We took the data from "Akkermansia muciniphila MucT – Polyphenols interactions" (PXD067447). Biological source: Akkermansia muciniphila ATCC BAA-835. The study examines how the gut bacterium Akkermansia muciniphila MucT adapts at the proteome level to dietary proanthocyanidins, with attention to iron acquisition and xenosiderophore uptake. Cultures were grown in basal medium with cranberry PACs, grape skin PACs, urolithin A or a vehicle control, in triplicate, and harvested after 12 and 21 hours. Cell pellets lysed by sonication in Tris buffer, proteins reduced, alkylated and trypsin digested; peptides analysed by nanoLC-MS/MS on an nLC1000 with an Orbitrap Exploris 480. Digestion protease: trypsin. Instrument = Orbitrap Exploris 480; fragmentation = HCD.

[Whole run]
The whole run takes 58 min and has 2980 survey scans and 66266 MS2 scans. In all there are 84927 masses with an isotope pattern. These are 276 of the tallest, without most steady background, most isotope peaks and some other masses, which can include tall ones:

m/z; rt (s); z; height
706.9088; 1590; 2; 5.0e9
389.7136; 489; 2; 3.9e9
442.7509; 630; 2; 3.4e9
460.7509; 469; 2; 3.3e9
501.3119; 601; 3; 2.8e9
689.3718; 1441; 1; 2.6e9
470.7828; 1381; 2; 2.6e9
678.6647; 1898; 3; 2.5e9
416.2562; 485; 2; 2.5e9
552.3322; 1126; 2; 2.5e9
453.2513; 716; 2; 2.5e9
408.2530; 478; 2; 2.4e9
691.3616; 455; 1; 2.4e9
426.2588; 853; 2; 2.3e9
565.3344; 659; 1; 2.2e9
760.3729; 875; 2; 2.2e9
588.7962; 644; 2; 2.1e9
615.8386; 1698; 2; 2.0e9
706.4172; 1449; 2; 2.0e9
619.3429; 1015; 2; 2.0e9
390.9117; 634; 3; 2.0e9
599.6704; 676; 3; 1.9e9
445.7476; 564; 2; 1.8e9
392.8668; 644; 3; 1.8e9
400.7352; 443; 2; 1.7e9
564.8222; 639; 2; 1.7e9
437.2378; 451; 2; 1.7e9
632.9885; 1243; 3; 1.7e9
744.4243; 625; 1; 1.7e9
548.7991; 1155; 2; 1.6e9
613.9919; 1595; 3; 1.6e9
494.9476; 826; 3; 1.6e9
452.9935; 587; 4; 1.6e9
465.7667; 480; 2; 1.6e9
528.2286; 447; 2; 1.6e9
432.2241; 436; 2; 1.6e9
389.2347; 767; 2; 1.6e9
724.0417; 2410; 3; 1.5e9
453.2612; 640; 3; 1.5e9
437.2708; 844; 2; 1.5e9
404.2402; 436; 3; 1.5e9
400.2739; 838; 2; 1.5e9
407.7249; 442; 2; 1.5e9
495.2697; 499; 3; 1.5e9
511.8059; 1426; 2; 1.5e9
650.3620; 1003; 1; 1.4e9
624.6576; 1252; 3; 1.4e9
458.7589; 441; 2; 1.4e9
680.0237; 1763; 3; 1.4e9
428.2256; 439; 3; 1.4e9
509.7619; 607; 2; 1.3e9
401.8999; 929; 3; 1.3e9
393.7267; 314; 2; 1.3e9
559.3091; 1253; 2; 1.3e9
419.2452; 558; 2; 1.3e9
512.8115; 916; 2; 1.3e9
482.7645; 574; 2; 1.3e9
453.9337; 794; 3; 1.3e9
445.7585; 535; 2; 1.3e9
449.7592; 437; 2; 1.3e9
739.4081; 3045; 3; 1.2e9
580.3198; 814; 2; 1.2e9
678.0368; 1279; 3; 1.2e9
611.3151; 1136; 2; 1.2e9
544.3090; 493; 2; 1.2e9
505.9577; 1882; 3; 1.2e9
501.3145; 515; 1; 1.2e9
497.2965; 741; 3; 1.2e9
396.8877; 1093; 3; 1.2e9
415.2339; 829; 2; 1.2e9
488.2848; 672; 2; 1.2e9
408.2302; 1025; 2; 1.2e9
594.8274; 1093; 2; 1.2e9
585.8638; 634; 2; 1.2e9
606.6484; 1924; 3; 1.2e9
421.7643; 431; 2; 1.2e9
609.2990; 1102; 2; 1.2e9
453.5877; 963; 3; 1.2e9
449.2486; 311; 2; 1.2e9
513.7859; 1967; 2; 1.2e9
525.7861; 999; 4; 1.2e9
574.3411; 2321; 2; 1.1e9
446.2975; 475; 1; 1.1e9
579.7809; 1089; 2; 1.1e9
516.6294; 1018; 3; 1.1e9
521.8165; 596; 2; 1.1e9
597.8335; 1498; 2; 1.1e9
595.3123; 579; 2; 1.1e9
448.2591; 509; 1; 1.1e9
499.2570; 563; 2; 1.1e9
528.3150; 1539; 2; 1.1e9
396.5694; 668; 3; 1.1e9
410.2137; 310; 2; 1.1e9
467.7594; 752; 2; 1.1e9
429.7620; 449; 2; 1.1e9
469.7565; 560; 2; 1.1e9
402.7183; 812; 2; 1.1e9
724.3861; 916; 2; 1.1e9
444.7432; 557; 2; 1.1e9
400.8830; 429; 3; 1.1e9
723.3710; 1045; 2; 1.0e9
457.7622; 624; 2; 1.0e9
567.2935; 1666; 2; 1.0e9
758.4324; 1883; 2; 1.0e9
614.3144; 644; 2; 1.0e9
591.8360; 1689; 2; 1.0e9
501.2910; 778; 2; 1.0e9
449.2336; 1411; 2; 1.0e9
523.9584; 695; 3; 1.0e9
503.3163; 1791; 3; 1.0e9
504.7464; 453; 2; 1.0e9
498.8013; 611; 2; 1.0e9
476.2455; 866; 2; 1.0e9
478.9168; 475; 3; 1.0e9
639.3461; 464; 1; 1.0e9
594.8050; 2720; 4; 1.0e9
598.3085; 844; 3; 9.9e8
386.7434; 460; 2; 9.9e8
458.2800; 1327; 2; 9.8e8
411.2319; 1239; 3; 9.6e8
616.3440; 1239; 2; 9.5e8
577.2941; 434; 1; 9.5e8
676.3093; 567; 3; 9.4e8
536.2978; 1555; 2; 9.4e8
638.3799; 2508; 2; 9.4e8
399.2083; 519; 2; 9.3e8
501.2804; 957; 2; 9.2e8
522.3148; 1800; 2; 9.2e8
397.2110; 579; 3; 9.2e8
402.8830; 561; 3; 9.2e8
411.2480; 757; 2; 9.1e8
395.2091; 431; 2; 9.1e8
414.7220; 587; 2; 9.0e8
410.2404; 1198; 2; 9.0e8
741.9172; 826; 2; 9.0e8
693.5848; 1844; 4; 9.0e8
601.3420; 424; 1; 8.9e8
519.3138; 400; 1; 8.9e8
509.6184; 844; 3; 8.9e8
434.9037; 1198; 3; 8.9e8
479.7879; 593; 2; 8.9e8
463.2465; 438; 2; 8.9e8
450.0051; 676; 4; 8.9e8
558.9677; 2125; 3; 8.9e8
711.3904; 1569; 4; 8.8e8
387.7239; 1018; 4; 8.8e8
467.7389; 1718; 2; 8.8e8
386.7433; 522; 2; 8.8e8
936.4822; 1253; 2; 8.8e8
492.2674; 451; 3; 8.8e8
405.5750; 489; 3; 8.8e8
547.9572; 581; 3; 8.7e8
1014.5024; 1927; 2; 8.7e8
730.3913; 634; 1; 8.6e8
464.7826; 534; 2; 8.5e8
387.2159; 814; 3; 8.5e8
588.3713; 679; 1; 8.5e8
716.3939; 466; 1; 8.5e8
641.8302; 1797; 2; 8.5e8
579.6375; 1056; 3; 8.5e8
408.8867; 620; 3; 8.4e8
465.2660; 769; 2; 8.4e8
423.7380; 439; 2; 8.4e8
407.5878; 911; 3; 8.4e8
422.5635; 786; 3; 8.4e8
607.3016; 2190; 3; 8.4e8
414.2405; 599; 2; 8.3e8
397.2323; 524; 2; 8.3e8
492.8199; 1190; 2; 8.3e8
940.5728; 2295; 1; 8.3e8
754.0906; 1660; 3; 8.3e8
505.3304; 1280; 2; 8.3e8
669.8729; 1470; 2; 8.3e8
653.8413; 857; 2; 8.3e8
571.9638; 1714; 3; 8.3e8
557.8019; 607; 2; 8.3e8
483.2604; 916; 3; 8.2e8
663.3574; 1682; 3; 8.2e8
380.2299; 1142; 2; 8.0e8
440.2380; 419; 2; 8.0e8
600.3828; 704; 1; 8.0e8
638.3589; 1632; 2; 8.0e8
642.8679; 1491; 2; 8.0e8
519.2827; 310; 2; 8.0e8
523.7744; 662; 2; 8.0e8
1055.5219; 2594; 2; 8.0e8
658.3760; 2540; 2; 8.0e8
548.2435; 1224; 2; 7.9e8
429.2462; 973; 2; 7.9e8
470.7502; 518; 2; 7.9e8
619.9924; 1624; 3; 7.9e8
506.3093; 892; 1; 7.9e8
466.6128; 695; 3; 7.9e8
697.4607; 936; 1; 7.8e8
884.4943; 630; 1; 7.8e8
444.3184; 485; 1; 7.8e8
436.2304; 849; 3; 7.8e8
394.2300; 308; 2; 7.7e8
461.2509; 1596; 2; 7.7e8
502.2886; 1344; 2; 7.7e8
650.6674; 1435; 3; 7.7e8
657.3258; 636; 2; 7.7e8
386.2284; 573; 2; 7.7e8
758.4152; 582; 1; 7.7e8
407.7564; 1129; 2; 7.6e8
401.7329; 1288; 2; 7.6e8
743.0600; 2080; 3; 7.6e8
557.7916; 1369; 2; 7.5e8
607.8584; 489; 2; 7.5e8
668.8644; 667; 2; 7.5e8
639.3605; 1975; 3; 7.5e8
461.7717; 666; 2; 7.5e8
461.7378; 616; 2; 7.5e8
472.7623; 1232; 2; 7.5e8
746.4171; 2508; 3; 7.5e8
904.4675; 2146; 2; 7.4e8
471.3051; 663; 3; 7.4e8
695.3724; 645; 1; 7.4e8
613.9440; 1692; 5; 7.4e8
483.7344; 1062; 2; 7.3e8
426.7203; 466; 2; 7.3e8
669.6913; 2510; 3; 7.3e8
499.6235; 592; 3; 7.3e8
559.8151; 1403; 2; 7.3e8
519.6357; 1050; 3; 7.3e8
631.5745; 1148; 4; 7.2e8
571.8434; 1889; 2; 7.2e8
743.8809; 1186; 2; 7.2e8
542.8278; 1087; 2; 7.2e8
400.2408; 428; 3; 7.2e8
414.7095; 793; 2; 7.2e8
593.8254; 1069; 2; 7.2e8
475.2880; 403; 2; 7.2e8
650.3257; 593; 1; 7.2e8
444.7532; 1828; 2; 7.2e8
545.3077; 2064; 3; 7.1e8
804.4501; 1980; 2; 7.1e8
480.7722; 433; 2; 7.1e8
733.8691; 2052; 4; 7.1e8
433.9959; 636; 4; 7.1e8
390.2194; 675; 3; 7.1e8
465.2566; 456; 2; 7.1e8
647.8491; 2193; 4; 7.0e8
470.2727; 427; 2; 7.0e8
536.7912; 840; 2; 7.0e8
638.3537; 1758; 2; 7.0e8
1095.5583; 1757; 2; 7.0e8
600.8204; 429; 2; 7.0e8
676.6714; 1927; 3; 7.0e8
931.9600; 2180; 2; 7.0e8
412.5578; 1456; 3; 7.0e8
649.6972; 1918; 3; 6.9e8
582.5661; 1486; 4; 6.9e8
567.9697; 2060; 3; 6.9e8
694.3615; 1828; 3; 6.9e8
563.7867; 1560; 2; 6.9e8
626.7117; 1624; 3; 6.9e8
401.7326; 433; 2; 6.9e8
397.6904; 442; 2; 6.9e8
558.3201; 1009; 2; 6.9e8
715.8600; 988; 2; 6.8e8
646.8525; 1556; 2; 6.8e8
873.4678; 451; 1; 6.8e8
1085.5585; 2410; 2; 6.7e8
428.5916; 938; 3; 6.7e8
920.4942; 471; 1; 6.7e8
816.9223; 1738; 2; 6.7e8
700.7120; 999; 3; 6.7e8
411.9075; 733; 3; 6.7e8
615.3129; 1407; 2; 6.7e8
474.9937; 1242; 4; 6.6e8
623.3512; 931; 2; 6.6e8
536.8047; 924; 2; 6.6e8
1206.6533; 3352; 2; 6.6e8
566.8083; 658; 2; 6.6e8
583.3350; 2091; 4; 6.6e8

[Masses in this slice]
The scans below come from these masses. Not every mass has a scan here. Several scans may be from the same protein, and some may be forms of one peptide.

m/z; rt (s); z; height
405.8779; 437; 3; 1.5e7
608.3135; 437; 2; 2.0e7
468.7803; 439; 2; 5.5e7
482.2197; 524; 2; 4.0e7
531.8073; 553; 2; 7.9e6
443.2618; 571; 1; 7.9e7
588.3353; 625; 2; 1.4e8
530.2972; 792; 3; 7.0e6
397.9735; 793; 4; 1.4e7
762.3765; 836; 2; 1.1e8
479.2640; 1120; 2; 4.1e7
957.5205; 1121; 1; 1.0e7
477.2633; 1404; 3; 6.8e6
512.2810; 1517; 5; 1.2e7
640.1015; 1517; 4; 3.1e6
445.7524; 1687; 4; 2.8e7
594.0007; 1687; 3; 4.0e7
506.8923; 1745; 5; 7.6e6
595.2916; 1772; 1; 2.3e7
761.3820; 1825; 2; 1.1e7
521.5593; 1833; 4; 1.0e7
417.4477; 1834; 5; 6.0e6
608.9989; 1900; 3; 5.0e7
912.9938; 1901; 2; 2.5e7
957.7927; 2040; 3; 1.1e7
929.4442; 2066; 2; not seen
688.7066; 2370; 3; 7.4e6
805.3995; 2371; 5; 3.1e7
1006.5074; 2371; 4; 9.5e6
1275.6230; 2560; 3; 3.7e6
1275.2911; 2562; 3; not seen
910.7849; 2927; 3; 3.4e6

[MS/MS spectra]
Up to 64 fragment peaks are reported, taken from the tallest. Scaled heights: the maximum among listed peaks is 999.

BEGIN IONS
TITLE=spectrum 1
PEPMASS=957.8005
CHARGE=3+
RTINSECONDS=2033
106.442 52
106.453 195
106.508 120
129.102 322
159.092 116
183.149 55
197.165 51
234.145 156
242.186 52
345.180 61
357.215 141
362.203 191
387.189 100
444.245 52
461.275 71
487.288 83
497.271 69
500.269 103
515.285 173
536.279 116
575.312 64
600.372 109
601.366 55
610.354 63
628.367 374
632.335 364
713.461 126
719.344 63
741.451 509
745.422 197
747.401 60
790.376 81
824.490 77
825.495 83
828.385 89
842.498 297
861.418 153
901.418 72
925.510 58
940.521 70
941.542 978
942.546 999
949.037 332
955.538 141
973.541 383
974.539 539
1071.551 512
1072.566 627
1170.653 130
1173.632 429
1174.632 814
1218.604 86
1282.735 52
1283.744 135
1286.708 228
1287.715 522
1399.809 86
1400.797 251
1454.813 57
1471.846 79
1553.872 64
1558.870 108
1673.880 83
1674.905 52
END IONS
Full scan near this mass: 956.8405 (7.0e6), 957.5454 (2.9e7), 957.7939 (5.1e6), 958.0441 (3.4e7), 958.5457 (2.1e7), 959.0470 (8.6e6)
Best hit: MKKMEVSTSTDGATWFPLAATENMPK (uncertain)
Source protein: Tetratricopeptide TPR_2 repeat protein (Amuc_0025, B2UL83), if the peptide is right
Fragment ions: y1-H2O at 129.10 | imm W at 159.09 | y10++ at 536.28 | y6 at 719.34 | b6 at 747.40 | y7 at 790.38 | y8 at 861.42 | y10 at 1071.55 | y11 at 1218.60
Probably mixed in: KIDSALLTMPVIGNVQSK/2 at m/z 957.54, with y2 at 234.15 | b2 at 242.19 | b3 at 357.22 | y3 at 362.20 | b4 at 444.25 | y4 at 461.28 | b5 at 515.29 | y5 at 575.31 | b6 at 628.37 | y6 at 632.34 | b7 at 741.45 | y7 at 745.42 | b8 at 842.50 | y9 at 941.54 | b9 at 973.54 | y11 at 1173.63 | y12 at 1286.71

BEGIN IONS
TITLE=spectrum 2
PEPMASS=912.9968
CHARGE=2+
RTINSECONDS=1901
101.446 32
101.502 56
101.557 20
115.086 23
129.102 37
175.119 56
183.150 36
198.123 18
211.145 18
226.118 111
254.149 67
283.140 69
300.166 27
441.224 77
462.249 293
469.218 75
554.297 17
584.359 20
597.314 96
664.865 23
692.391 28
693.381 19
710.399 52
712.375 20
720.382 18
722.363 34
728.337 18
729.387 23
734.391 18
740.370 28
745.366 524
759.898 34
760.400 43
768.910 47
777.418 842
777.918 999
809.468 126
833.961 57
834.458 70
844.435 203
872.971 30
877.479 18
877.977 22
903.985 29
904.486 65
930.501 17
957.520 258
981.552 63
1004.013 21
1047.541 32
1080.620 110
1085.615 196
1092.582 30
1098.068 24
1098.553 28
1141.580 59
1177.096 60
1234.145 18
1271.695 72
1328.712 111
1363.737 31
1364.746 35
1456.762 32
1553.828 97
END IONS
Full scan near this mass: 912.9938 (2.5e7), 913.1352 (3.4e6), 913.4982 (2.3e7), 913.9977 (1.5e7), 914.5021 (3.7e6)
Best hit: ASIPQGWKLVPADGMVR (secure)
Source protein: Tetratricopeptide TPR_2 repeat protein (Amuc_0025, B2UL83)
Fragment ions: y1 at 175.12 | internal-IP-CO at 183.15 | internal-PQ-CO at 198.12 | internal-IP at 211.15 | internal-PQ at 226.12 | b3-H2O at 254.15 | internal-PQG at 283.14 | y4 at 462.25 | internal-PQGW at 469.22 | b6 at 554.30 | internal-PQGWK at 597.31 | y12++ at 664.87 | internal-PQGWKL at 710.40 | a7 at 712.38 | y13-NH3++ at 720.38 | b7-H2O at 722.36 | y7-NH3 at 728.34 | b7 at 740.37 | y7 at 745.37 | y14-NH3++ at 768.91 | y14++ at 777.42 | y14++ iso1 at 777.92 | y15++ at 833.96 | y15++ iso1 at 834.46 | y8 at 844.44 | y16++ at 877.48 | y16++ iso1 at 877.98 | precursor-H2O++ at 903.99 | precursor-NH3++ at 904.49 | y9 at 957.52 | b9 at 981.55 | b10 at 1080.62 | y10 at 1085.62 | y11 at 1271.70 | y12 at 1328.71 | b13 at 1363.74 | b13 iso1 at 1364.75 | y13 at 1456.76 | y14 at 1553.83

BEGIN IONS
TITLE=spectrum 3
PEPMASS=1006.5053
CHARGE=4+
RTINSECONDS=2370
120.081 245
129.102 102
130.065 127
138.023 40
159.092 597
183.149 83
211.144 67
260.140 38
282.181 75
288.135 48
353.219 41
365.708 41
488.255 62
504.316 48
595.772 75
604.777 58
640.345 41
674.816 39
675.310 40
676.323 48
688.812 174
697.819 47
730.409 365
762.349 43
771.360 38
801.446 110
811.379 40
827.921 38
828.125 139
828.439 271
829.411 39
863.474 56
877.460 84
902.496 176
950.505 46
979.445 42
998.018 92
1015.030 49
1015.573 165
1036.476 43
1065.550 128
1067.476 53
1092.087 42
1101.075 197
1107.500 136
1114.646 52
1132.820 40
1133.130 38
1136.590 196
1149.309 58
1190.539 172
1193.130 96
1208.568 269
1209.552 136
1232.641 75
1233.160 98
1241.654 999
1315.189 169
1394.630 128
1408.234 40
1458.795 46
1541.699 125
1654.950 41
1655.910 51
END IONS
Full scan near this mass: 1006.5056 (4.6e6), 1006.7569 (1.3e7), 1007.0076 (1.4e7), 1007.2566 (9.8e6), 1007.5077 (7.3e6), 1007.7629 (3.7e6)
Best hit: KMEVSTSTDGATWFPLAATENMPKEWVITAPEGTKAK (secure)
Source protein: Tetratricopeptide TPR_2 repeat protein (Amuc_0025, B2UL83)
Fragment ions: imm F at 120.08 | y1-H2O at 129.10 | imm W at 159.09 | internal-PL-CO at 183.15 | internal-PL at 211.14 | b2 at 260.14 | internal-PLA at 282.18 | internal-TW at 288.14 | internal-PLAA at 353.22 | y7++ at 365.71 | b4 at 488.26 | y5 at 504.32 | b12-H2O++ at 595.77 | b12++ at 604.78 | internal-PKEWV at 640.35 | b13-H2O++ at 688.81 | b13++ at 697.82 | y7 at 730.41 | b14-H2O++ at 762.35 | b14++ at 771.36 | y8 at 801.45 | y9 at 902.50 | y17++ at 950.51 | b9 at 979.45 | y18++ at 1015.03 | y10 at 1015.57 | b10 at 1036.48 | y19++ at 1065.55 | y20++ at 1101.08 | b11 at 1107.50 | y11 at 1114.65 | y21++ at 1136.59 | b12-H2O at 1190.54 | y22++ at 1193.13 | y23-H2O++ at 1232.64 | y23-NH3++ at 1233.16 | y23++ at 1241.65 | y24++ at 1315.19 | b13 at 1394.63 | y25++ at 1408.23 | b14 at 1541.70

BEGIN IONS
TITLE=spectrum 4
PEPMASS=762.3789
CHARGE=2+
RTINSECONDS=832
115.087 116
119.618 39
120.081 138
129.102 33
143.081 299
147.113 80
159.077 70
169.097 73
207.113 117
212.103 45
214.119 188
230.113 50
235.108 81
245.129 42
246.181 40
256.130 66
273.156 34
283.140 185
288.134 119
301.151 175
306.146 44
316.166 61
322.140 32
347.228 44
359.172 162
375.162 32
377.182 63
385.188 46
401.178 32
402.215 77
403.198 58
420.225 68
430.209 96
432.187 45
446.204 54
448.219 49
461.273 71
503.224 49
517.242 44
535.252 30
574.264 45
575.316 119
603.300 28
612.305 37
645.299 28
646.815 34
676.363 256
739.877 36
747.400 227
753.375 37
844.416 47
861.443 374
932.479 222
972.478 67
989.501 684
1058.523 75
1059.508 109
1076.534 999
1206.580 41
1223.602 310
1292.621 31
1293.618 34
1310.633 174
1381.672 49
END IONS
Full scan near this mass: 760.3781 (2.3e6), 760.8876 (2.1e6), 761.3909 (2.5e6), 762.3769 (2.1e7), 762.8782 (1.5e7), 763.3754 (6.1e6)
Best hit: AAASFSGANATNNTVK (secure)
Source protein: Tetratricopeptide TPR_2 repeat protein (Amuc_0025, B2UL83)
Fragment ions: a2 at 115.09 | imm F at 120.08 | y1-H2O at 129.10 | b2 at 143.08 | y1 at 147.11 | internal-AS at 159.08 | internal-SF-CO at 207.11 | internal-AAS-H2O at 212.10 | b3 at 214.12 | internal-AAS at 230.11 | internal-SF at 235.11 | y2 at 246.18 | a4 at 273.16 | b4-H2O at 283.14 | internal-ASF-H2O at 288.13 | b4 at 301.15 | internal-ASF at 306.15 | internal-SFS at 322.14 | y3 at 347.23 | internal-AASF at 377.18 | internal-NATN at 401.18 | a5 at 420.23 | b5-H2O at 430.21 | b5 at 448.22 | y4 at 461.27 | b6-H2O at 517.24 | b6 at 535.25 | b7-H2O at 574.26 | y5 at 575.32 | y12-H2O++ at 603.30 | y12++ at 612.31 | b8-H2O at 645.30 | y13-H2O++ at 646.82 | y6 at 676.36 | y7 at 747.40 | precursor-H2O++ at 753.38 | y8-NH3 at 844.42 | y8 at 861.44 | y9 at 932.48 | y10-NH3 at 972.48 | y10 at 989.50 | y11-H2O at 1058.52 | y11-NH3 at 1059.51 | y11 at 1076.53 | y12-NH3 at 1206.58 | y12 at 1223.60 | y13-H2O at 1292.62 | y13-NH3 at 1293.62 | y13 at 1310.63 | y14 at 1381.67

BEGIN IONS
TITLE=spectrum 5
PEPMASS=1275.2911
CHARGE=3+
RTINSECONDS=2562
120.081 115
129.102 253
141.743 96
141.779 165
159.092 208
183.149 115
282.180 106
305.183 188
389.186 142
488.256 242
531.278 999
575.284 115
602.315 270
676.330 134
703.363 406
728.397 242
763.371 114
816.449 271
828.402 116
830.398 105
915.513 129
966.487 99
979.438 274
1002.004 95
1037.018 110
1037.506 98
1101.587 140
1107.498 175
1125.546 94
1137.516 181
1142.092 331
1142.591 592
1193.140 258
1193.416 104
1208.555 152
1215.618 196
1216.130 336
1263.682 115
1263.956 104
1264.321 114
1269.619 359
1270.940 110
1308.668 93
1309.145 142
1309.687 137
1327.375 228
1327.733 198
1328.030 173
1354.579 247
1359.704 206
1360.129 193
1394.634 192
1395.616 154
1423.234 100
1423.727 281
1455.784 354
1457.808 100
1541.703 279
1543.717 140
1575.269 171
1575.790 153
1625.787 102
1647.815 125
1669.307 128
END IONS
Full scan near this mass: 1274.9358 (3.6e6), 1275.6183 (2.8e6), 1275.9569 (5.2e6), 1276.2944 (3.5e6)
Against scan 3, the neutral mass is about 199.14 Da lighter. The peaks in common include scan 3's b4, b9, b11, b13 and b14. Shifted by that mass: that scan's y5 to 305.18 (y3 here), y7 to 531.28 (y5 here), y8 to 602.32 (y6 here), y9 to 703.36 (y7 here), y10 to 816.45 (y8 here).
Best hit: KMEVSTSTDGATWFPLAATENMPKEWVITAPEGTK (secure)
Source protein: Tetratricopeptide TPR_2 repeat protein (Amuc_0025, B2UL83)
Fragment ions: imm F at 120.08 | y1-H2O at 129.10 | imm W at 159.09 | internal-PLA at 282.18 | y3 at 305.18 | b3 at 389.19 | b4 at 488.26 | y5 at 531.28 | b5 at 575.28 | y6 at 602.32 | b6 at 676.33 | y7 at 703.36 | y13++ at 728.40 | b7 at 763.37 | y8 at 816.45 | y9 at 915.51 | b9 at 979.44 | y19++ at 1037.02 | y10 at 1101.59 | b11 at 1107.50 | y21++ at 1142.09 | y21++ iso1 at 1142.59 | b12 at 1208.56 | y22++ at 1215.62 | y22++ iso1 at 1216.13 | precursor-NH3+++ at 1269.62 | y23++ at 1308.67 | b13 at 1394.63 | y26++ at 1423.23 | y26++ iso1 at 1423.73 | y13 at 1455.78 | b14 at 1541.70

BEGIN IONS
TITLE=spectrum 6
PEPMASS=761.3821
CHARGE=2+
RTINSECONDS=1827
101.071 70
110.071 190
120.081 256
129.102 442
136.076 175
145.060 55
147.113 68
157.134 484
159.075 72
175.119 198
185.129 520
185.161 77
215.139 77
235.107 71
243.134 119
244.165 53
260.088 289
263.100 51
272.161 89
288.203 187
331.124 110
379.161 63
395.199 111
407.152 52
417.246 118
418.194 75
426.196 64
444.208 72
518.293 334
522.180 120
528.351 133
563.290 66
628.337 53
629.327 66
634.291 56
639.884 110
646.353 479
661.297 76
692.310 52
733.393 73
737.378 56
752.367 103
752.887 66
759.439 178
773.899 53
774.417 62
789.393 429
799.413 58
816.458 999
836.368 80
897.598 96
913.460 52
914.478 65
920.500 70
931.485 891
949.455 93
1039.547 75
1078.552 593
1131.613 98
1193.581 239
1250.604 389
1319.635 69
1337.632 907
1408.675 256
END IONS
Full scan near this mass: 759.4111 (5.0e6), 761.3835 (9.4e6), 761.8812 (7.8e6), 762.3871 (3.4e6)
Best hit: IASGDFDGLQTELR (secure)
Source protein: Tetratricopeptide TPR_2 repeat protein (Amuc_0025, B2UL83)
Fragment ions: imm Q at 101.07 | imm F at 120.08 | internal-SG at 145.06 | a2 at 157.13 | internal-AS at 159.08 | y1 at 175.12 | b2 at 185.13 | internal-EL-CO at 215.14 | internal-DF-CO at 235.11 | internal-EL at 243.13 | a3 at 244.17 | internal-SGD at 260.09 | internal-DF at 263.10 | b3 at 272.16 | y2 at 288.20 | internal-ASGD at 331.12 | y3 at 417.25 | b5-H2O at 426.20 | b5 at 444.21 | y4 at 518.29 | y5-H2O at 628.34 | y5-NH3 at 629.33 | y5 at 646.35 | y6 at 759.44 | y7 at 816.46 | y8 at 931.49 | y9 at 1078.55 | y10 at 1193.58 | y11 at 1250.60 | y12-H2O at 1319.64 | y12 at 1337.63 | y13 at 1408.68

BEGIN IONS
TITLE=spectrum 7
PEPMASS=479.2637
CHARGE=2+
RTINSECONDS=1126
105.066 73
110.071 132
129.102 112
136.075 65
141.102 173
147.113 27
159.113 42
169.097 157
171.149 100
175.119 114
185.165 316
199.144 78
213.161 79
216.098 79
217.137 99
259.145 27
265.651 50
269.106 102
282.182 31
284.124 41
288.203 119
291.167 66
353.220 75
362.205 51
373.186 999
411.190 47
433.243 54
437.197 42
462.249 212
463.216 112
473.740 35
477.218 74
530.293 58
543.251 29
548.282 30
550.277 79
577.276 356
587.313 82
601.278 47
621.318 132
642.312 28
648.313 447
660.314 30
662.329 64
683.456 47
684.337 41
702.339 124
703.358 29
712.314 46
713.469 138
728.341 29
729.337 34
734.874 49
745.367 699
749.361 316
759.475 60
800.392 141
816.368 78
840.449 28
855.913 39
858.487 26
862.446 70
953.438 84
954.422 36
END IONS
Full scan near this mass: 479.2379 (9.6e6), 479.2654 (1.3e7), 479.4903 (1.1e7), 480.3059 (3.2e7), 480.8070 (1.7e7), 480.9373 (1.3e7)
Relative to scan 2, this peptide measures about 867.47 Da lighter. Shared peaks include scan 2's y1, y4 and y7. Moved by the same mass: that scan's b10 to 213.16 (b2 here).
Best hit: LVPADGMVR (secure)
Source protein: Tetratricopeptide TPR_2 repeat protein (Amuc_0025, B2UL83)
Fragment ions: internal-PA-CO at 141.10 | internal-PA at 169.10 | y1 at 175.12 | a2 at 185.17 | b2 at 213.16 | internal-PAD at 284.12 | y7++ at 373.19 | y4 at 462.25 | y5 at 577.28 | y6 at 648.31 | b7 at 684.34 | y7-NH3 at 728.34 | y7 at 745.37
Probably mixed in: MHPAIAIDGPAASGK/3 at m/z 479.25, with y1 at 147.11 | b2 at 269.11 | y3 at 291.17 | y4 at 362.21 | y5 at 433.24 | b4 at 437.20 | y6 at 530.29 | b5 at 550.28 | y7 at 587.31 | b6 at 621.32 | y8 at 702.34

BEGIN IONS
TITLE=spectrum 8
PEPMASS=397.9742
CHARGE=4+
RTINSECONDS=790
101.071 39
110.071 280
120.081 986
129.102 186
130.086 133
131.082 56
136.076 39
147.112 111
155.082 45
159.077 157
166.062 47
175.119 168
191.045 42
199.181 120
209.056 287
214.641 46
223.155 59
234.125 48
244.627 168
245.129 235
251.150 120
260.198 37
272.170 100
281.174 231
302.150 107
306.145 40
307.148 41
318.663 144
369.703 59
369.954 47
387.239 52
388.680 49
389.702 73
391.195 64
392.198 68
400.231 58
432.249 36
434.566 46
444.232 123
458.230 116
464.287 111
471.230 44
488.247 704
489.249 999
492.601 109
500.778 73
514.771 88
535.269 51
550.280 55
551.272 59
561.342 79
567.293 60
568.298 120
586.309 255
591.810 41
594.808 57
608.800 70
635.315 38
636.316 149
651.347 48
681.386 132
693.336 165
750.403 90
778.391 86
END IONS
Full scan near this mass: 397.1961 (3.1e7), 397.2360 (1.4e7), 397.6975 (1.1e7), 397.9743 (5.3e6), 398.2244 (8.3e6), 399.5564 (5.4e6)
Best hit: LHQENRLHPGFIK (secure)
Source protein: Tetratricopeptide TPR_2 repeat protein (Amuc_0025, B2UL83)
Fragment ions: imm Q at 101.07 | imm H at 110.07 | imm F at 120.08 | y1-H2O at 129.10 | y1-NH3 at 130.09 | y1 at 147.11 | a2 at 223.16 | b2 at 251.15 | y2 at 260.20 | y5++ at 281.17 | internal-PGF at 302.15 | y12++++ at 369.70 | y12++++ iso1 at 369.95 | b6++ at 389.70 | y4 at 464.29 | y12+++ at 492.60 | b8++ at 514.77 | y5 at 561.34 | b10++ at 591.81 | a6 at 750.40 | b6 at 778.39
Probably mixed in: TGFPTDR/2 at m/z 397.20, with b2 at 159.08 | y1 at 175.12 | b3 at 306.15 | y3 at 391.20 | y4 at 488.25 | y5 at 635.32

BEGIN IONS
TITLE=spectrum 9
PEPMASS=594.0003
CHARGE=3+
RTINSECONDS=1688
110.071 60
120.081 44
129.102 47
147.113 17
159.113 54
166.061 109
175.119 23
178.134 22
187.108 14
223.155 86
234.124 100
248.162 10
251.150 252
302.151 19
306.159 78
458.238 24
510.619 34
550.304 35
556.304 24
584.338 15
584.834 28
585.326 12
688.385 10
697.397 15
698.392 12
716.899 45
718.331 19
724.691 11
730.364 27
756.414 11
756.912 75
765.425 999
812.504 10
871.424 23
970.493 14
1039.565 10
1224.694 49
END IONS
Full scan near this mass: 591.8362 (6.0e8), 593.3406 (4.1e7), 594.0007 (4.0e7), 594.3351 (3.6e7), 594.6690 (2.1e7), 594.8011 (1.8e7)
Best hit: LHPGFIKLRPWEMR (probable)
Source protein: Tetratricopeptide TPR_2 repeat protein (Amuc_0025, B2UL83)
Fragment ions: imm H at 110.07 | imm F at 120.08 | y1 at 175.12 | a2 at 223.16 | b2 at 251.15 | internal-PGF at 302.15 | y2 at 306.16 | y12+++ at 510.62 | y13+++ at 556.30 | y10++ at 688.39 | y11++ at 716.90 | y5 at 718.33 | y12-H2O++ at 756.41 | y12-NH3++ at 756.91 | y12++ at 765.43 | y7-NH3 at 970.49

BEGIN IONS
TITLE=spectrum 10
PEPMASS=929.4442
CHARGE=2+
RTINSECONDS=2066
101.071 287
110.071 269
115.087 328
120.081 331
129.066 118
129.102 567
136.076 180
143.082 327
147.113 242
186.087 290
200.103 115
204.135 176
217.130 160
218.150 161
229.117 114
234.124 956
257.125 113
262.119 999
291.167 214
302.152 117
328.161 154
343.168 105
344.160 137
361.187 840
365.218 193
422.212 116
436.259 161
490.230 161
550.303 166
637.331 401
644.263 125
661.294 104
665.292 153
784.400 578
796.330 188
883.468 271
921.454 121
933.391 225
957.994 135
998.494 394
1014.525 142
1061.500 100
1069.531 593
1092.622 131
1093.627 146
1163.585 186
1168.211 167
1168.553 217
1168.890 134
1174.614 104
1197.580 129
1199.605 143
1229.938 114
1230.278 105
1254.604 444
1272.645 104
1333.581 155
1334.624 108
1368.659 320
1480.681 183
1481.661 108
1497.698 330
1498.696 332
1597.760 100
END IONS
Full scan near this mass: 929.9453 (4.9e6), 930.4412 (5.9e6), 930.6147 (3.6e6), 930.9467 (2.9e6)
Best hit: NFVENGQADVFSNAFAK (secure)
Source protein: Tetratricopeptide TPR_2 repeat protein (Amuc_0025, B2UL83)
Fragment ions: imm Q at 101.07 | imm F at 120.08 | y1-H2O at 129.10 | y1 at 147.11 | internal-GQ at 186.09 | internal-QA at 200.10 | y2 at 218.15 | internal-VE at 229.12 | a2 at 234.12 | internal-GQA at 257.13 | b2 at 262.12 | b3-NH3 at 344.16 | b3 at 361.19 | y3 at 365.22 | y4 at 436.26 | b4 at 490.23 | y5 at 550.30 | y6 at 637.33 | b6-NH3 at 644.26 | b6 at 661.29 | y7 at 784.40 | y8 at 883.47 | y9 at 998.49 | y10 at 1069.53 | y11 at 1197.58 | y12 at 1254.60 | y13 at 1368.66 | y14-NH3 at 1480.68 | y14 at 1497.70 | y14 iso1 at 1498.70

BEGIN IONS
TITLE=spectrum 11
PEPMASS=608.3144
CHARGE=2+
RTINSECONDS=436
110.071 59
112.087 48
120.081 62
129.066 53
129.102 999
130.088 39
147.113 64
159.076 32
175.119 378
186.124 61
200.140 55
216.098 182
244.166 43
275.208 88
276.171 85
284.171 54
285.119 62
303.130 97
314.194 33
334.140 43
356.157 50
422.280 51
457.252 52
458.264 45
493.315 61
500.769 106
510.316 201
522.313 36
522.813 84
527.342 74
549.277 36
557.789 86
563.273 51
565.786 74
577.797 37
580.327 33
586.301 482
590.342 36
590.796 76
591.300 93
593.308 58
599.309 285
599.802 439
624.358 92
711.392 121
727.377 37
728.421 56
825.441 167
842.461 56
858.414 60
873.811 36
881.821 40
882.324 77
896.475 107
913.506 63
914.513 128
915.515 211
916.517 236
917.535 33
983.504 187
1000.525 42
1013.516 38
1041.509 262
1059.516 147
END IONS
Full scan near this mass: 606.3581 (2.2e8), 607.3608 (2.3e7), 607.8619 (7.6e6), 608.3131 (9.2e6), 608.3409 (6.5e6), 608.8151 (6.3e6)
Best hit: TNSANSNPVRR (secure)
Source protein: Tetratricopeptide TPR_2 repeat protein (Amuc_0025, B2UL83)
Fragment ions: imm R-NH3 at 112.09 | internal-SA at 159.08 | y1 at 175.12 | b2 at 216.10 | b3-H2O at 285.12 | b3 at 303.13 | y2-NH3 at 314.19 | b4-H2O at 356.16 | y8++ at 457.25 | y9++ at 500.77 | y4-NH3 at 510.32 | y4 at 527.34 | y10-NH3++ at 549.28 | y10++ at 557.79 | precursor-H2O++ at 599.31 | precursor-NH3++ at 599.80 | y5-NH3 at 624.36 | y6-NH3 at 711.39 | y6 at 728.42 | y7-NH3 at 825.44 | y7 at 842.46 | y8-NH3 at 896.48 | y9-NH3 at 983.50 | y9 at 1000.53 | a10 at 1013.52 | b10 at 1041.51

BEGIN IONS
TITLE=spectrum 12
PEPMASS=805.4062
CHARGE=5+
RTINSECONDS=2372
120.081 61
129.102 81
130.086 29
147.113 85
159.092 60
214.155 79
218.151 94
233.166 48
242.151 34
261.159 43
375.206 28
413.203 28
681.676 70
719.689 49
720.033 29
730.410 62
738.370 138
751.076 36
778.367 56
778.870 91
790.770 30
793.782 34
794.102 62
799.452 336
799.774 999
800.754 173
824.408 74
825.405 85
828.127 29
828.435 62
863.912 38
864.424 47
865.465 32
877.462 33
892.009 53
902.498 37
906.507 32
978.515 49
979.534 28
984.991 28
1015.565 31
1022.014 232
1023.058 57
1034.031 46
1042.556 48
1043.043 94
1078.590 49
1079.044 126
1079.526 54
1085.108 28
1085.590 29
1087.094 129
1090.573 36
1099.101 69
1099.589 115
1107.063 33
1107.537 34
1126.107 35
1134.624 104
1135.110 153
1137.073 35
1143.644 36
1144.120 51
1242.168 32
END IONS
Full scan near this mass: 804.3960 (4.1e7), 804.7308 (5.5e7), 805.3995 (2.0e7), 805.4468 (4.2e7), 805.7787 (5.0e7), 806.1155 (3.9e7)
Best hit: KMEVSTSTDGATWFPLAATENMPKEWVITAPEGTKAK (uncertain)
Source protein: Tetratricopeptide TPR_2 repeat protein (Amuc_0025, B2UL83), if the peptide is right
Fragment ions: imm F at 120.08 | y1-H2O at 129.10 | y1-NH3 at 130.09 | y1 at 147.11 | imm W at 159.09 | y2 at 218.15 | y7 at 730.41 | b8 at 864.42 | y9 at 902.50

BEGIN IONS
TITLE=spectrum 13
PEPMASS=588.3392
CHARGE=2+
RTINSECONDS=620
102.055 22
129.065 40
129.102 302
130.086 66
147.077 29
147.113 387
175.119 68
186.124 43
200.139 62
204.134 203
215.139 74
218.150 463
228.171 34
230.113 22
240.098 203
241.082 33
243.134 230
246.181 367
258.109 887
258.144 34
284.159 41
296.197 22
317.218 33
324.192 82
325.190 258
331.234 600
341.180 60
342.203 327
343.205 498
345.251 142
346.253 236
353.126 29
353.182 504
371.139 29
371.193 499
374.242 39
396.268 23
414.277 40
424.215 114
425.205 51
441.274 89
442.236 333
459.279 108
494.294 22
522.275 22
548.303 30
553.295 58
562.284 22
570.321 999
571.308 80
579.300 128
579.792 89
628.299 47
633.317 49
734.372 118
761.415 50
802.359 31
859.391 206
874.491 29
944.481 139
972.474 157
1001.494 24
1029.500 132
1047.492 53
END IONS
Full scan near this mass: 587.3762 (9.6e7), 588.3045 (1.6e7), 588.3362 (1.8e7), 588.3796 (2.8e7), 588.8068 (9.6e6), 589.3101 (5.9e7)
Best hit: STLLKAGEQTK (favoured)
Source protein: Tetratricopeptide TPR_2 repeat protein (Amuc_0025, B2UL83), if the peptide is right
Fragment ions: imm E at 102.06 | y1-H2O at 129.10 | y1-NH3 at 130.09 | y1 at 147.11 | b3-H2O at 284.16 | y9++ at 494.29 | y5 at 562.28 | y6 at 633.32 | y7 at 761.42 | y8 at 874.49

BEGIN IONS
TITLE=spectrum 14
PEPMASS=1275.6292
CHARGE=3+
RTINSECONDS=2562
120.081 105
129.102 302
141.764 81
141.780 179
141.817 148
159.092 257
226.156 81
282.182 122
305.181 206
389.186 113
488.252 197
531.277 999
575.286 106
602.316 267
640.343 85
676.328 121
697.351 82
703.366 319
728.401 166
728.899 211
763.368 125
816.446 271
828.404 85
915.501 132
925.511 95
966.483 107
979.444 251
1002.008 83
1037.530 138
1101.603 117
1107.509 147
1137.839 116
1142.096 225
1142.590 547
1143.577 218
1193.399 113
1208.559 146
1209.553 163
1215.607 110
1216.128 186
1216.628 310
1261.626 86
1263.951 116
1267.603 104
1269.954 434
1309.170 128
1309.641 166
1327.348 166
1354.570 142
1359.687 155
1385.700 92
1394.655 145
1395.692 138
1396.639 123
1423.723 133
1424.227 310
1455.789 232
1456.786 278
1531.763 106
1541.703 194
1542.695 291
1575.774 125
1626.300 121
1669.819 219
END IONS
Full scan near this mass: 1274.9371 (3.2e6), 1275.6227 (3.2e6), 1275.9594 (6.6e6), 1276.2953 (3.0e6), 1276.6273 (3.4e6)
Against scan 5, the neutral mass is about 1.01 Da heavier. Shared peaks include that scan's y5, y6, y7, y8, y9, y10, y13 and y13++. Shifted by that mass, divided by the ion's charge: scan 5's y19++ to 1037.53, y21++ to 1142.59, y22++ to 1216.13, y23++ to 1309.17, y26++ to 1423.72.
Best hit: KMEVSTSTDGATWFPLAATEN[+0.9840]MPKEWVITAPEGTK (probable)
Source protein: Tetratricopeptide TPR_2 repeat protein (Amuc_0025, B2UL83)
Fragment ions: imm F at 120.08 | y1-H2O at 129.10 | imm W at 159.09 | internal-PK at 226.16 | internal-PLA at 282.18 | y3 at 305.18 | b3 at 389.19 | b4 at 488.25 | y5 at 531.28 | b5 at 575.29 | y6 at 602.32 | b6 at 676.33 | y7 at 703.37 | y13++ at 728.40 | y13++ iso1 at 728.90 | b7 at 763.37 | y8 at 816.45 | y9 at 915.50 | y17++ at 966.48 | b9 at 979.44 | y18++ at 1002.01 | y19++ at 1037.53 | y10 at 1101.60 | b11 at 1107.51 | y21++ at 1142.59 | b12 at 1208.56 | b12 iso1 at 1209.55 | y22++ at 1216.13 | y22++ iso1 at 1216.63 | precursor-NH3+++ at 1269.95 | y23++ at 1309.17 | y24++ at 1359.69 | b13 at 1394.66 | y26++ at 1423.72 | y26++ iso1 at 1424.23 | y13 at 1455.79 | y13 iso1 at 1456.79 | y28++ at 1531.76 | b14 at 1541.70 | b14 iso1 at 1542.70

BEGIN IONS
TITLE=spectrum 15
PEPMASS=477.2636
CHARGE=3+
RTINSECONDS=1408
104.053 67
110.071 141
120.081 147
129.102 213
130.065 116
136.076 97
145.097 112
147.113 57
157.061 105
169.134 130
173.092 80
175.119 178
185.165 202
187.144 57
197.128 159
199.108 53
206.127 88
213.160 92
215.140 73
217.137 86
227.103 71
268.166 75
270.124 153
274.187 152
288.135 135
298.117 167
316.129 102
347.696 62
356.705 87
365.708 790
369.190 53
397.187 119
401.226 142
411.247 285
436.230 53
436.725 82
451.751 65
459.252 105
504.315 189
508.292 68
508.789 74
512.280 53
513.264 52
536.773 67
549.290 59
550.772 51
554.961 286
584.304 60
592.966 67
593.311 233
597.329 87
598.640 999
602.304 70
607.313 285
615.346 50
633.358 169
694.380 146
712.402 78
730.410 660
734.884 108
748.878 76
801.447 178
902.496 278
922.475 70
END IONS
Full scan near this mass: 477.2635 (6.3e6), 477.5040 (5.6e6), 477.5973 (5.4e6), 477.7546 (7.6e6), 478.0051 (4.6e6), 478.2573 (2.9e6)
Relative to scan 3, the neutral mass is about 2593.22 Da lighter. Shared peaks include that scan's y5, y7, y7++, y8 and y9.
Best hit: EWVITAPEGTKAK (secure)
Source protein: Tetratricopeptide TPR_2 repeat protein (Amuc_0025, B2UL83)
Fragment ions: y1-H2O at 129.10 | y1 at 147.11 | a2 at 288.14 | b2-H2O at 298.12 | b2 at 316.13 | y7-H2O++ at 356.71 | y7++ at 365.71 | b3-H2O at 397.19 | y8++ at 401.23 | y9++ at 451.75 | y5 at 504.32 | y10++ at 508.29 | y10++ iso1 at 508.79 | internal-PEGTK at 513.26 | internal-PEGTKA at 584.30 | y6-H2O at 615.35 | y6 at 633.36 | y7-H2O at 712.40 | y7 at 730.41 | y8 at 801.45 | y9 at 902.50
Probably mixed in: LMERELGRPMPWHVR/4 at m/z 477.50, with y1 at 175.12 | y2 at 274.19 | y3 at 411.25 | y4 at 597.33 | y5 at 694.38 | y7 at 922.48

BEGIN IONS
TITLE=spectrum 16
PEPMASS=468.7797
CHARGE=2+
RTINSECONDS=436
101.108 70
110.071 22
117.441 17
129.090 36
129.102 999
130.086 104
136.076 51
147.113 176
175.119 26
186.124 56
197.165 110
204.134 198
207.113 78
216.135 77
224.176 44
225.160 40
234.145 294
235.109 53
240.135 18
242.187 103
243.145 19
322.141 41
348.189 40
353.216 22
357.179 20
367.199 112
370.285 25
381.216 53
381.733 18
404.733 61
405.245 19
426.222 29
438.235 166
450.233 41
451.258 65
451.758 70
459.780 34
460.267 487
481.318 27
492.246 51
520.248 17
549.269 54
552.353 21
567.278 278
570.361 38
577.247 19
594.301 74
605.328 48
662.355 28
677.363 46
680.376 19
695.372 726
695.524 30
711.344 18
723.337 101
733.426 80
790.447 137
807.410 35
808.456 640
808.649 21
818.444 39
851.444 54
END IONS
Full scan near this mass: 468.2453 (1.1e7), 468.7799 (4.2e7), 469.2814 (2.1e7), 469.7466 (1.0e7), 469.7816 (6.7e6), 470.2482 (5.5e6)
Best hit: KLKEAYGK (secure)
Source protein: Tetratricopeptide TPR_2 repeat protein (Amuc_0025, B2UL83)
Fragment ions: a1 at 101.11 | y1-H2O at 129.10 | y1-NH3 at 130.09 | imm Y at 136.08 | y1 at 147.11 | y2-H2O at 186.12 | y2 at 204.13 | internal-AY-CO at 207.11 | b2-H2O at 224.18 | b2-NH3 at 225.16 | internal-AY at 235.11 | b2 at 242.19 | y6++ at 348.19 | y3 at 367.20 | b3 at 370.29 | y7++ at 404.73 | y4 at 438.24 | precursor-NH3++ at 460.27 | b4-H2O at 481.32 | internal-KEAY at 492.25 | y5-H2O at 549.27 | b5-H2O at 552.35 | y5 at 567.28 | b5 at 570.36 | y6-H2O at 677.36 | y6 at 695.37 | b6 at 733.43 | b7 at 790.45 | y7 at 808.46

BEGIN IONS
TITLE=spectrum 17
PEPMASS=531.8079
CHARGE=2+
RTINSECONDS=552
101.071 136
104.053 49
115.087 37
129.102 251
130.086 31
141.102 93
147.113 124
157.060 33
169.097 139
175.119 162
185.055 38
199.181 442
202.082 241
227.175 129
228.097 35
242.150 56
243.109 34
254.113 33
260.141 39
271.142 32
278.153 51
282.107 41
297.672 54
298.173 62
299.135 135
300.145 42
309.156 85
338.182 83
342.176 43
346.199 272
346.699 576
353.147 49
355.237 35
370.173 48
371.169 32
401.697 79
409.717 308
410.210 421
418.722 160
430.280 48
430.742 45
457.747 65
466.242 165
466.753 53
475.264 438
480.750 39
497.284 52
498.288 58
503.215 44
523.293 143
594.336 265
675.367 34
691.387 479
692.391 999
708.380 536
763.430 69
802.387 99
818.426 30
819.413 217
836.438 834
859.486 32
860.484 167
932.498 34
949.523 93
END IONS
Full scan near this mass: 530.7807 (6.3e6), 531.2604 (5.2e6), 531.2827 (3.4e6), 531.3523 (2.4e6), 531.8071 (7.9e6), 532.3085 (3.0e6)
Best hit: LLQNKQYR (secure)
Source protein: Tetratricopeptide TPR_2 repeat protein (Amuc_0025, B2UL83)
Fragment ions: imm Q at 101.07 | y1 at 175.12 | a2 at 199.18 | b2 at 227.18 | internal-LQ at 242.15 | internal-QN at 243.11 | y4++ at 297.67 | y2 at 338.18 | b3 at 355.24 | y6-NH3++ at 410.21 | y6++ at 418.72 | y3 at 466.24 | y7-NH3++ at 466.75 | y7++ at 475.26 | precursor-NH3++ at 523.29 | y4 at 594.34 | y5 at 708.38 | y6-NH3 at 819.41 | y6 at 836.44 | y7-NH3 at 932.50 | y7 at 949.52

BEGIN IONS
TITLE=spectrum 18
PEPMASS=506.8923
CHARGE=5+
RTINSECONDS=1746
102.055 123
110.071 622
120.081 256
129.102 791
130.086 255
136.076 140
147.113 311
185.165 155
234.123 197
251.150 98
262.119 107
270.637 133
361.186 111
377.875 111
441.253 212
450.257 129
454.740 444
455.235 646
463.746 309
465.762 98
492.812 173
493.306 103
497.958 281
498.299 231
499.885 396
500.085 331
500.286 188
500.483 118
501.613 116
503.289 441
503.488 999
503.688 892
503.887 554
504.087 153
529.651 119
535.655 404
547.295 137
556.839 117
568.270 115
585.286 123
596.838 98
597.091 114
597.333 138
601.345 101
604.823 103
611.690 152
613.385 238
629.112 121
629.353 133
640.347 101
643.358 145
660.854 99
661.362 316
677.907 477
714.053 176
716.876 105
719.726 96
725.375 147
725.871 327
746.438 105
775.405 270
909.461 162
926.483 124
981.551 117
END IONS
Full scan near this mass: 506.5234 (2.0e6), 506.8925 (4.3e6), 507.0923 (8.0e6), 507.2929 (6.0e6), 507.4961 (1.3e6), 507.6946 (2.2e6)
Best hit: QYRHLLDIHELLRVTGPDKVK (probable)
Source protein: Tetratricopeptide TPR_2 repeat protein (Amuc_0025, B2UL83)
Fragment ions: imm E at 102.06 | imm H at 110.07 | y1-H2O at 129.10 | y1-NH3 at 130.09 | imm Y at 136.08 | y1 at 147.11 | internal-HL at 251.15 | b7-H2O++ at 454.74 | b7-NH3++ at 455.24 | b7++ at 463.75 | y13+++ at 497.96 | precursor-H2O^5 at 503.29 | precursor-NH3^5 at 503.49 | precursor-NH3^5 iso1 at 503.69 | precursor-NH3^5 iso2 at 503.89 | precursor-NH3^5 iso3 at 504.09 | y14+++ at 535.66 | y10++ at 556.84 | b4-NH3 at 568.27 | b4 at 585.29 | y16+++ at 611.69 | y11++ at 613.39 | y12++ at 677.91 | b18+++ at 719.73 | y13++ at 746.44 | b7-NH3 at 909.46 | b7 at 926.48

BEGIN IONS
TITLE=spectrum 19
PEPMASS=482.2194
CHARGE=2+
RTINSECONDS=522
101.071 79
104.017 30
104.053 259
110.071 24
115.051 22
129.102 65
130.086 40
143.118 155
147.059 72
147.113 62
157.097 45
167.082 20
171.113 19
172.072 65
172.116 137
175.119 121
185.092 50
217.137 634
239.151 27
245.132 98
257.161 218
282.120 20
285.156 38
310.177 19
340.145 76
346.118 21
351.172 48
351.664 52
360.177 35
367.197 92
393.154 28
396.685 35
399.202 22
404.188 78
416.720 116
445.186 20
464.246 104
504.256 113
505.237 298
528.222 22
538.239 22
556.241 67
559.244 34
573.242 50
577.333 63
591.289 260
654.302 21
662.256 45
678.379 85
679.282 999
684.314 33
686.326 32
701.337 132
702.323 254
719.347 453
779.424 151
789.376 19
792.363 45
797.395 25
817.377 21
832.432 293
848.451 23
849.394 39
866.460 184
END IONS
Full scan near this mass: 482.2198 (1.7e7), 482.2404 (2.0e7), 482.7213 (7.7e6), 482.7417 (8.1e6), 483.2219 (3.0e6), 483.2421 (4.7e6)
Best hit: NGNEDRMK (outside chance)
Source protein: a variant or close relative of Tetratricopeptide TPR_2 repeat protein (Amuc_0025, B2UL83), if the peptide is right
Fragment ions: imm M at 104.05 | y1-H2O at 129.10 | y1-NH3 at 130.09 | y1 at 147.11 | b2 at 172.07 | y6++ at 396.69 | y6 at 792.36 | y7 at 849.39
Probably mixed in: MLQSHGYK/2 at m/z 482.24, with b2 at 245.13 | y2 at 310.18 | y3 at 367.20 | y4 at 504.26 | y5 at 591.29 | b6 at 654.30 | y6 at 719.35 | y7 at 832.43

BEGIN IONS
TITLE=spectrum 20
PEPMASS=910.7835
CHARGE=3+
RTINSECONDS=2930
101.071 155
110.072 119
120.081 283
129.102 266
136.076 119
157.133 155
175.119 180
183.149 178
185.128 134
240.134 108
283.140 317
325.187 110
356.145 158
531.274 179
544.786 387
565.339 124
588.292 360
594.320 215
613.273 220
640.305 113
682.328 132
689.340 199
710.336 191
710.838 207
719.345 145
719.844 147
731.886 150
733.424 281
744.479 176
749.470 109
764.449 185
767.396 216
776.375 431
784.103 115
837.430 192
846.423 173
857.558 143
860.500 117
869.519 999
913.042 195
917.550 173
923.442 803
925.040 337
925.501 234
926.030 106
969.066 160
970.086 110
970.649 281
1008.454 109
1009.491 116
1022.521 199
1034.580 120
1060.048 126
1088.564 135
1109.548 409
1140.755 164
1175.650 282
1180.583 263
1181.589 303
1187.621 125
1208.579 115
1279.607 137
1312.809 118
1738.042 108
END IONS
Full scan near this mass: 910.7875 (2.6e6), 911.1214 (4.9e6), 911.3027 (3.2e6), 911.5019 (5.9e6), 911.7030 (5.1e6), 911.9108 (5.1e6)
Best hit: SPDFRNYQSLATGLASVFSTGPMAGR (secure)
Source protein: Tetratricopeptide TPR_2 repeat protein (Amuc_0025, B2UL83)
Fragment ions: imm Q at 101.07 | imm F at 120.08 | imm Y at 136.08 | y1 at 175.12 | y5 at 531.27 | y6 at 588.29 | b11++ at 640.31 | b12-NH3++ at 682.33 | y7 at 689.34 | b13-H2O++ at 710.34 | b13-NH3++ at 710.84 | b13++ at 719.35 | b13++ iso1 at 719.84 | y8 at 776.38 | y9 at 923.44 | b8 at 1008.45 | y10 at 1022.52 | y11 at 1109.55 | y12 at 1180.58 | y12 iso1 at 1181.59 | b10 at 1208.58 | b11 at 1279.61

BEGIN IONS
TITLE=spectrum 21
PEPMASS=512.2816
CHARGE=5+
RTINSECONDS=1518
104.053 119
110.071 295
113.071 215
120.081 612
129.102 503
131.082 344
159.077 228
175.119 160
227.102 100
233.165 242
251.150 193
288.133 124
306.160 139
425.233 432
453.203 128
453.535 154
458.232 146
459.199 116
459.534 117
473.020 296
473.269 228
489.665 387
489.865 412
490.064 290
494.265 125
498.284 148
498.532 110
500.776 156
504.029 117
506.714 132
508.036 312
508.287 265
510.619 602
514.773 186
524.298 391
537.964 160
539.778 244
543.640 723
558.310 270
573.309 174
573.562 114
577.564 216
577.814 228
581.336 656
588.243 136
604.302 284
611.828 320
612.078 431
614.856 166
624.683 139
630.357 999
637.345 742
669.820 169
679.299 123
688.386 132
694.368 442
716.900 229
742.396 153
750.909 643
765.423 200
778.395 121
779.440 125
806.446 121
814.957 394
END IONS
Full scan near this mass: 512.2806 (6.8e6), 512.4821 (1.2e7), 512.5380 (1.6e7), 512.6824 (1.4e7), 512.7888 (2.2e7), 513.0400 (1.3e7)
Compared with scan 9, the neutral mass is about 777.39 Da heavier. The peaks in common include that scan's b2, y1, y2, y10++, y11++, y12++ and y12+++.
Best hit: LHQENRLHPGFIKLRPWEMR (secure)
Source protein: Tetratricopeptide TPR_2 repeat protein (Amuc_0025, B2UL83)
Fragment ions: imm M at 104.05 | imm H at 110.07 | imm F at 120.08 | y1 at 175.12 | b2 at 251.15 | y2 at 306.16 | y19^5 at 489.67 | y19^5 iso1 at 489.87 | y19^5 iso2 at 490.06 | y7++ at 494.27 | y12+++ at 510.62 | b8++ at 514.77 | b13+++ at 524.30 | y8++ at 558.31 | y9++ at 614.86 | y10++ at 688.39 | y11++ at 716.90 | y12++ at 765.42 | b6 at 778.40

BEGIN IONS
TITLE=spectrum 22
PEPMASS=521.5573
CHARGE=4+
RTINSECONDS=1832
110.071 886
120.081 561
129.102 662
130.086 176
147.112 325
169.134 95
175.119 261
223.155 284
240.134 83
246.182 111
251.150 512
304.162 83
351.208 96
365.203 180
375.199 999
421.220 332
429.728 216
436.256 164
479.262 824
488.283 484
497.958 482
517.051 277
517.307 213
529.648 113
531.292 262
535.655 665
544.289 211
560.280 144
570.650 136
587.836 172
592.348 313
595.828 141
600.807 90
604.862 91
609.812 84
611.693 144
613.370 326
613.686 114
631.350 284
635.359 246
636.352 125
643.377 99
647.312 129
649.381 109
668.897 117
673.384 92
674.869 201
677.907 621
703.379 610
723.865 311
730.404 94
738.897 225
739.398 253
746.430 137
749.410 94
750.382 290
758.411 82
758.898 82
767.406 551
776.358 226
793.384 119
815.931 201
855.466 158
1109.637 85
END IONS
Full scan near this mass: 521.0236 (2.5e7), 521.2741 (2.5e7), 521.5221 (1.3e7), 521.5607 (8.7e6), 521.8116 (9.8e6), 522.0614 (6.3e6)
Against scan 18, this peptide measures about 447.23 Da lighter. Recurring here: scan 18's y1, y12++, y13++, y13+++, y14+++ and y16+++. Shifted by that mass, divided by the ion's charge: that scan's b7 to 479.26 (b4 here), b7++ to 240.13 (b4++ here), b18+++ to 570.65 (b15+++ here).
Best hit: HLLDIHELLRVTGPDKVK (secure)
Source protein: Tetratricopeptide TPR_2 repeat protein (Amuc_0025, B2UL83)
Fragment ions: imm H at 110.07 | y1-H2O at 129.10 | y1-NH3 at 130.09 | y1 at 147.11 | a2 at 223.16 | b4++ at 240.13 | y2 at 246.18 | b2 at 251.15 | b6++ at 365.20 | b7++ at 429.73 | b4 at 479.26 | y13+++ at 497.96 | precursor-H2O++++ at 517.05 | precursor-NH3++++ at 517.31 | y14+++ at 535.66 | b15+++ at 570.65 | b5 at 592.35 | y16+++ at 611.69 | y6 at 643.38 | y17+++ at 649.38 | y12-H2O++ at 668.90 | y12++ at 677.91 | y13++ at 746.43 | b15++ at 855.47
Probably mixed in: RYTPEEKQSVLDFIAER/4 at m/z 521.02, with y1 at 175.12 | y2 at 304.16 | y3 at 375.20 | b3 at 421.22 | y4 at 488.28 | b5 at 647.31 | y6 at 750.38 | b6 at 776.36

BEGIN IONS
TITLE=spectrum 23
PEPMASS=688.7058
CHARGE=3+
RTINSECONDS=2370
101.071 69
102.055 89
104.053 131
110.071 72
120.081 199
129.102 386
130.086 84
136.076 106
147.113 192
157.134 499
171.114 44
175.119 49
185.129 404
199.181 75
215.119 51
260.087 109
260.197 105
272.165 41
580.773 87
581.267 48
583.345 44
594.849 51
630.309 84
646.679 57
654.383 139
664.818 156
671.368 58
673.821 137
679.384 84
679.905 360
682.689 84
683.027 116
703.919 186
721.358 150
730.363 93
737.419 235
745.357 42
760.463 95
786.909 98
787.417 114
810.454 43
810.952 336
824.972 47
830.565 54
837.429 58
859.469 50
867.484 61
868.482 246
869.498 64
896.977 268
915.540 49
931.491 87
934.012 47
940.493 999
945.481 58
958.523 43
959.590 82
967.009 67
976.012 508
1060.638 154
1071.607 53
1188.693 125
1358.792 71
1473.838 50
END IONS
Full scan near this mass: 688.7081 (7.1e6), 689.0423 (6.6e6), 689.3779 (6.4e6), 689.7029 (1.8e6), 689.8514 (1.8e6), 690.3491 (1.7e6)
Against scan 6, this peptide measures about 542.35 Da heavier. Shared peaks include that scan's b2 and b3. Moved by the same mass: scan 6's y3 to 959.59 (y8 here), y4 to 1060.64 (y9 here), y5 to 1188.69 (y10 here), y7 to 1358.79 (y12 here), y8 to 1473.84 (y13 here).
Best hit: IASGDFDGLQTELRSTLLK (secure)
Source protein: Tetratricopeptide TPR_2 repeat protein (Amuc_0025, B2UL83)
Fragment ions: imm Q at 101.07 | imm E at 102.06 | imm F at 120.08 | y1-H2O at 129.10 | y1-NH3 at 130.09 | y1 at 147.11 | a2 at 157.13 | internal-GL at 171.11 | b2 at 185.13 | internal-SGD at 260.09 | y2 at 260.20 | b3 at 272.17 | y10++ at 594.85 | y12++ at 679.91 | precursor-NH3+++ at 683.03 | y13++ at 737.42 | y14++ at 810.95 | y15-H2O++ at 859.47 | y16++ at 896.98 | y17-H2O++ at 931.49 | y17++ at 940.49 | y8 at 959.59 | y18-H2O++ at 967.01 | y18++ at 976.01 | y9 at 1060.64 | y10 at 1188.69 | y12 at 1358.79 | y13 at 1473.84

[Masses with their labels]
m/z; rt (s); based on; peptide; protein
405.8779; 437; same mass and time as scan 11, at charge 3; TNSANSNPVRR; Tetratricopeptide TPR_2 repeat protein (B2UL83)
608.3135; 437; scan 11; TNSANSNPVRR; Tetratricopeptide TPR_2 repeat protein (B2UL83)
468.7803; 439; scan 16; KLKEAYGK; Tetratricopeptide TPR_2 repeat protein (B2UL83)
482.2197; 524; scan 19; NGNEDRMK (only a guess); a variant or close relative of Tetratricopeptide TPR_2 repeat protein (B2UL83), if the peptide is right
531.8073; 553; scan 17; LLQNKQYR; Tetratricopeptide TPR_2 repeat protein (B2UL83)
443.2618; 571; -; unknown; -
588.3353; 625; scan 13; STLLKAGEQTK (uncertain); Tetratricopeptide TPR_2 repeat protein (B2UL83), if the peptide is right
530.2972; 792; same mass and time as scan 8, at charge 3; LHQENRLHPGFIK; Tetratricopeptide TPR_2 repeat protein (B2UL83)
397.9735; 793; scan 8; LHQENRLHPGFIK; Tetratricopeptide TPR_2 repeat protein (B2UL83)
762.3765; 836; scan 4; AAASFSGANATNNTVK; Tetratricopeptide TPR_2 repeat protein (B2UL83)
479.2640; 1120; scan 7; LVPADGMVR; Tetratricopeptide TPR_2 repeat protein (B2UL83)
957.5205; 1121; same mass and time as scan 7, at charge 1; LVPADGMVR; Tetratricopeptide TPR_2 repeat protein (B2UL83)
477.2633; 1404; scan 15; EWVITAPEGTKAK; Tetratricopeptide TPR_2 repeat protein (B2UL83)
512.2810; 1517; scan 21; LHQENRLHPGFIKLRPWEMR; Tetratricopeptide TPR_2 repeat protein (B2UL83)
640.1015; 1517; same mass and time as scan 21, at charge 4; LHQENRLHPGFIKLRPWEMR; Tetratricopeptide TPR_2 repeat protein (B2UL83)
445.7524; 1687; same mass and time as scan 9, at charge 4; LHPGFIKLRPWEMR; Tetratricopeptide TPR_2 repeat protein (B2UL83)
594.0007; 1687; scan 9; LHPGFIKLRPWEMR; Tetratricopeptide TPR_2 repeat protein (B2UL83)
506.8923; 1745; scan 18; QYRHLLDIHELLRVTGPDKVK; Tetratricopeptide TPR_2 repeat protein (B2UL83)
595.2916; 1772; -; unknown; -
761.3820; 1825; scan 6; IASGDFDGLQTELR; Tetratricopeptide TPR_2 repeat protein (B2UL83)
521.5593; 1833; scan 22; HLLDIHELLRVTGPDKVK; Tetratricopeptide TPR_2 repeat protein (B2UL83)
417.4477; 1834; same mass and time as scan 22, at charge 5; HLLDIHELLRVTGPDKVK; Tetratricopeptide TPR_2 repeat protein (B2UL83)
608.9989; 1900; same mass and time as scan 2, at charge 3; ASIPQGWKLVPADGMVR; Tetratricopeptide TPR_2 repeat protein (B2UL83)
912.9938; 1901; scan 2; ASIPQGWKLVPADGMVR; Tetratricopeptide TPR_2 repeat protein (B2UL83)
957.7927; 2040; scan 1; MKKMEVSTSTDGATWFPLAATENMPK (uncertain); Tetratricopeptide TPR_2 repeat protein (B2UL83), if the peptide is right
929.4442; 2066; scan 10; NFVENGQADVFSNAFAK; Tetratricopeptide TPR_2 repeat protein (B2UL83)
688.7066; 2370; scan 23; IASGDFDGLQTELRSTLLK; Tetratricopeptide TPR_2 repeat protein (B2UL83)
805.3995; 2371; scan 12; KMEVSTSTDGATWFPLAATENMPKEWVITAPEGTKAK (uncertain); Tetratricopeptide TPR_2 repeat protein (B2UL83), if the peptide is right
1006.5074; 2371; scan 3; KMEVSTSTDGATWFPLAATENMPKEWVITAPEGTKAK; Tetratricopeptide TPR_2 repeat protein (B2UL83)
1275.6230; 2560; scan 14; KMEVSTSTDGATWFPLAATEN[+0.9840]MPKEWVITAPEGTK; Tetratricopeptide TPR_2 repeat protein (B2UL83)
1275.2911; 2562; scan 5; KMEVSTSTDGATWFPLAATENMPKEWVITAPEGTK; Tetratricopeptide TPR_2 repeat protein (B2UL83)
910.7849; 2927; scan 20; SPDFRNYQSLATGLASVFSTGPMAGR; Tetratricopeptide TPR_2 repeat protein (B2UL83)

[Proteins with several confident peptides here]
- Scans 2, 3, 4, 5, 6, 7, 8, 9, 10, 11, 14, 15, 16, 17, 18, 20, 21, 22 and 23: 18 peptides of Tetratricopeptide TPR_2 repeat protein (Amuc_0025, B2UL83). These scans cover residues 80-98, 109-134, 187-212, 215-225, 232-251, 562-578, 597-604, 624-656 and 717-753 of its 777 residues. Scans 1, 12, 13 and 19 may belong here too.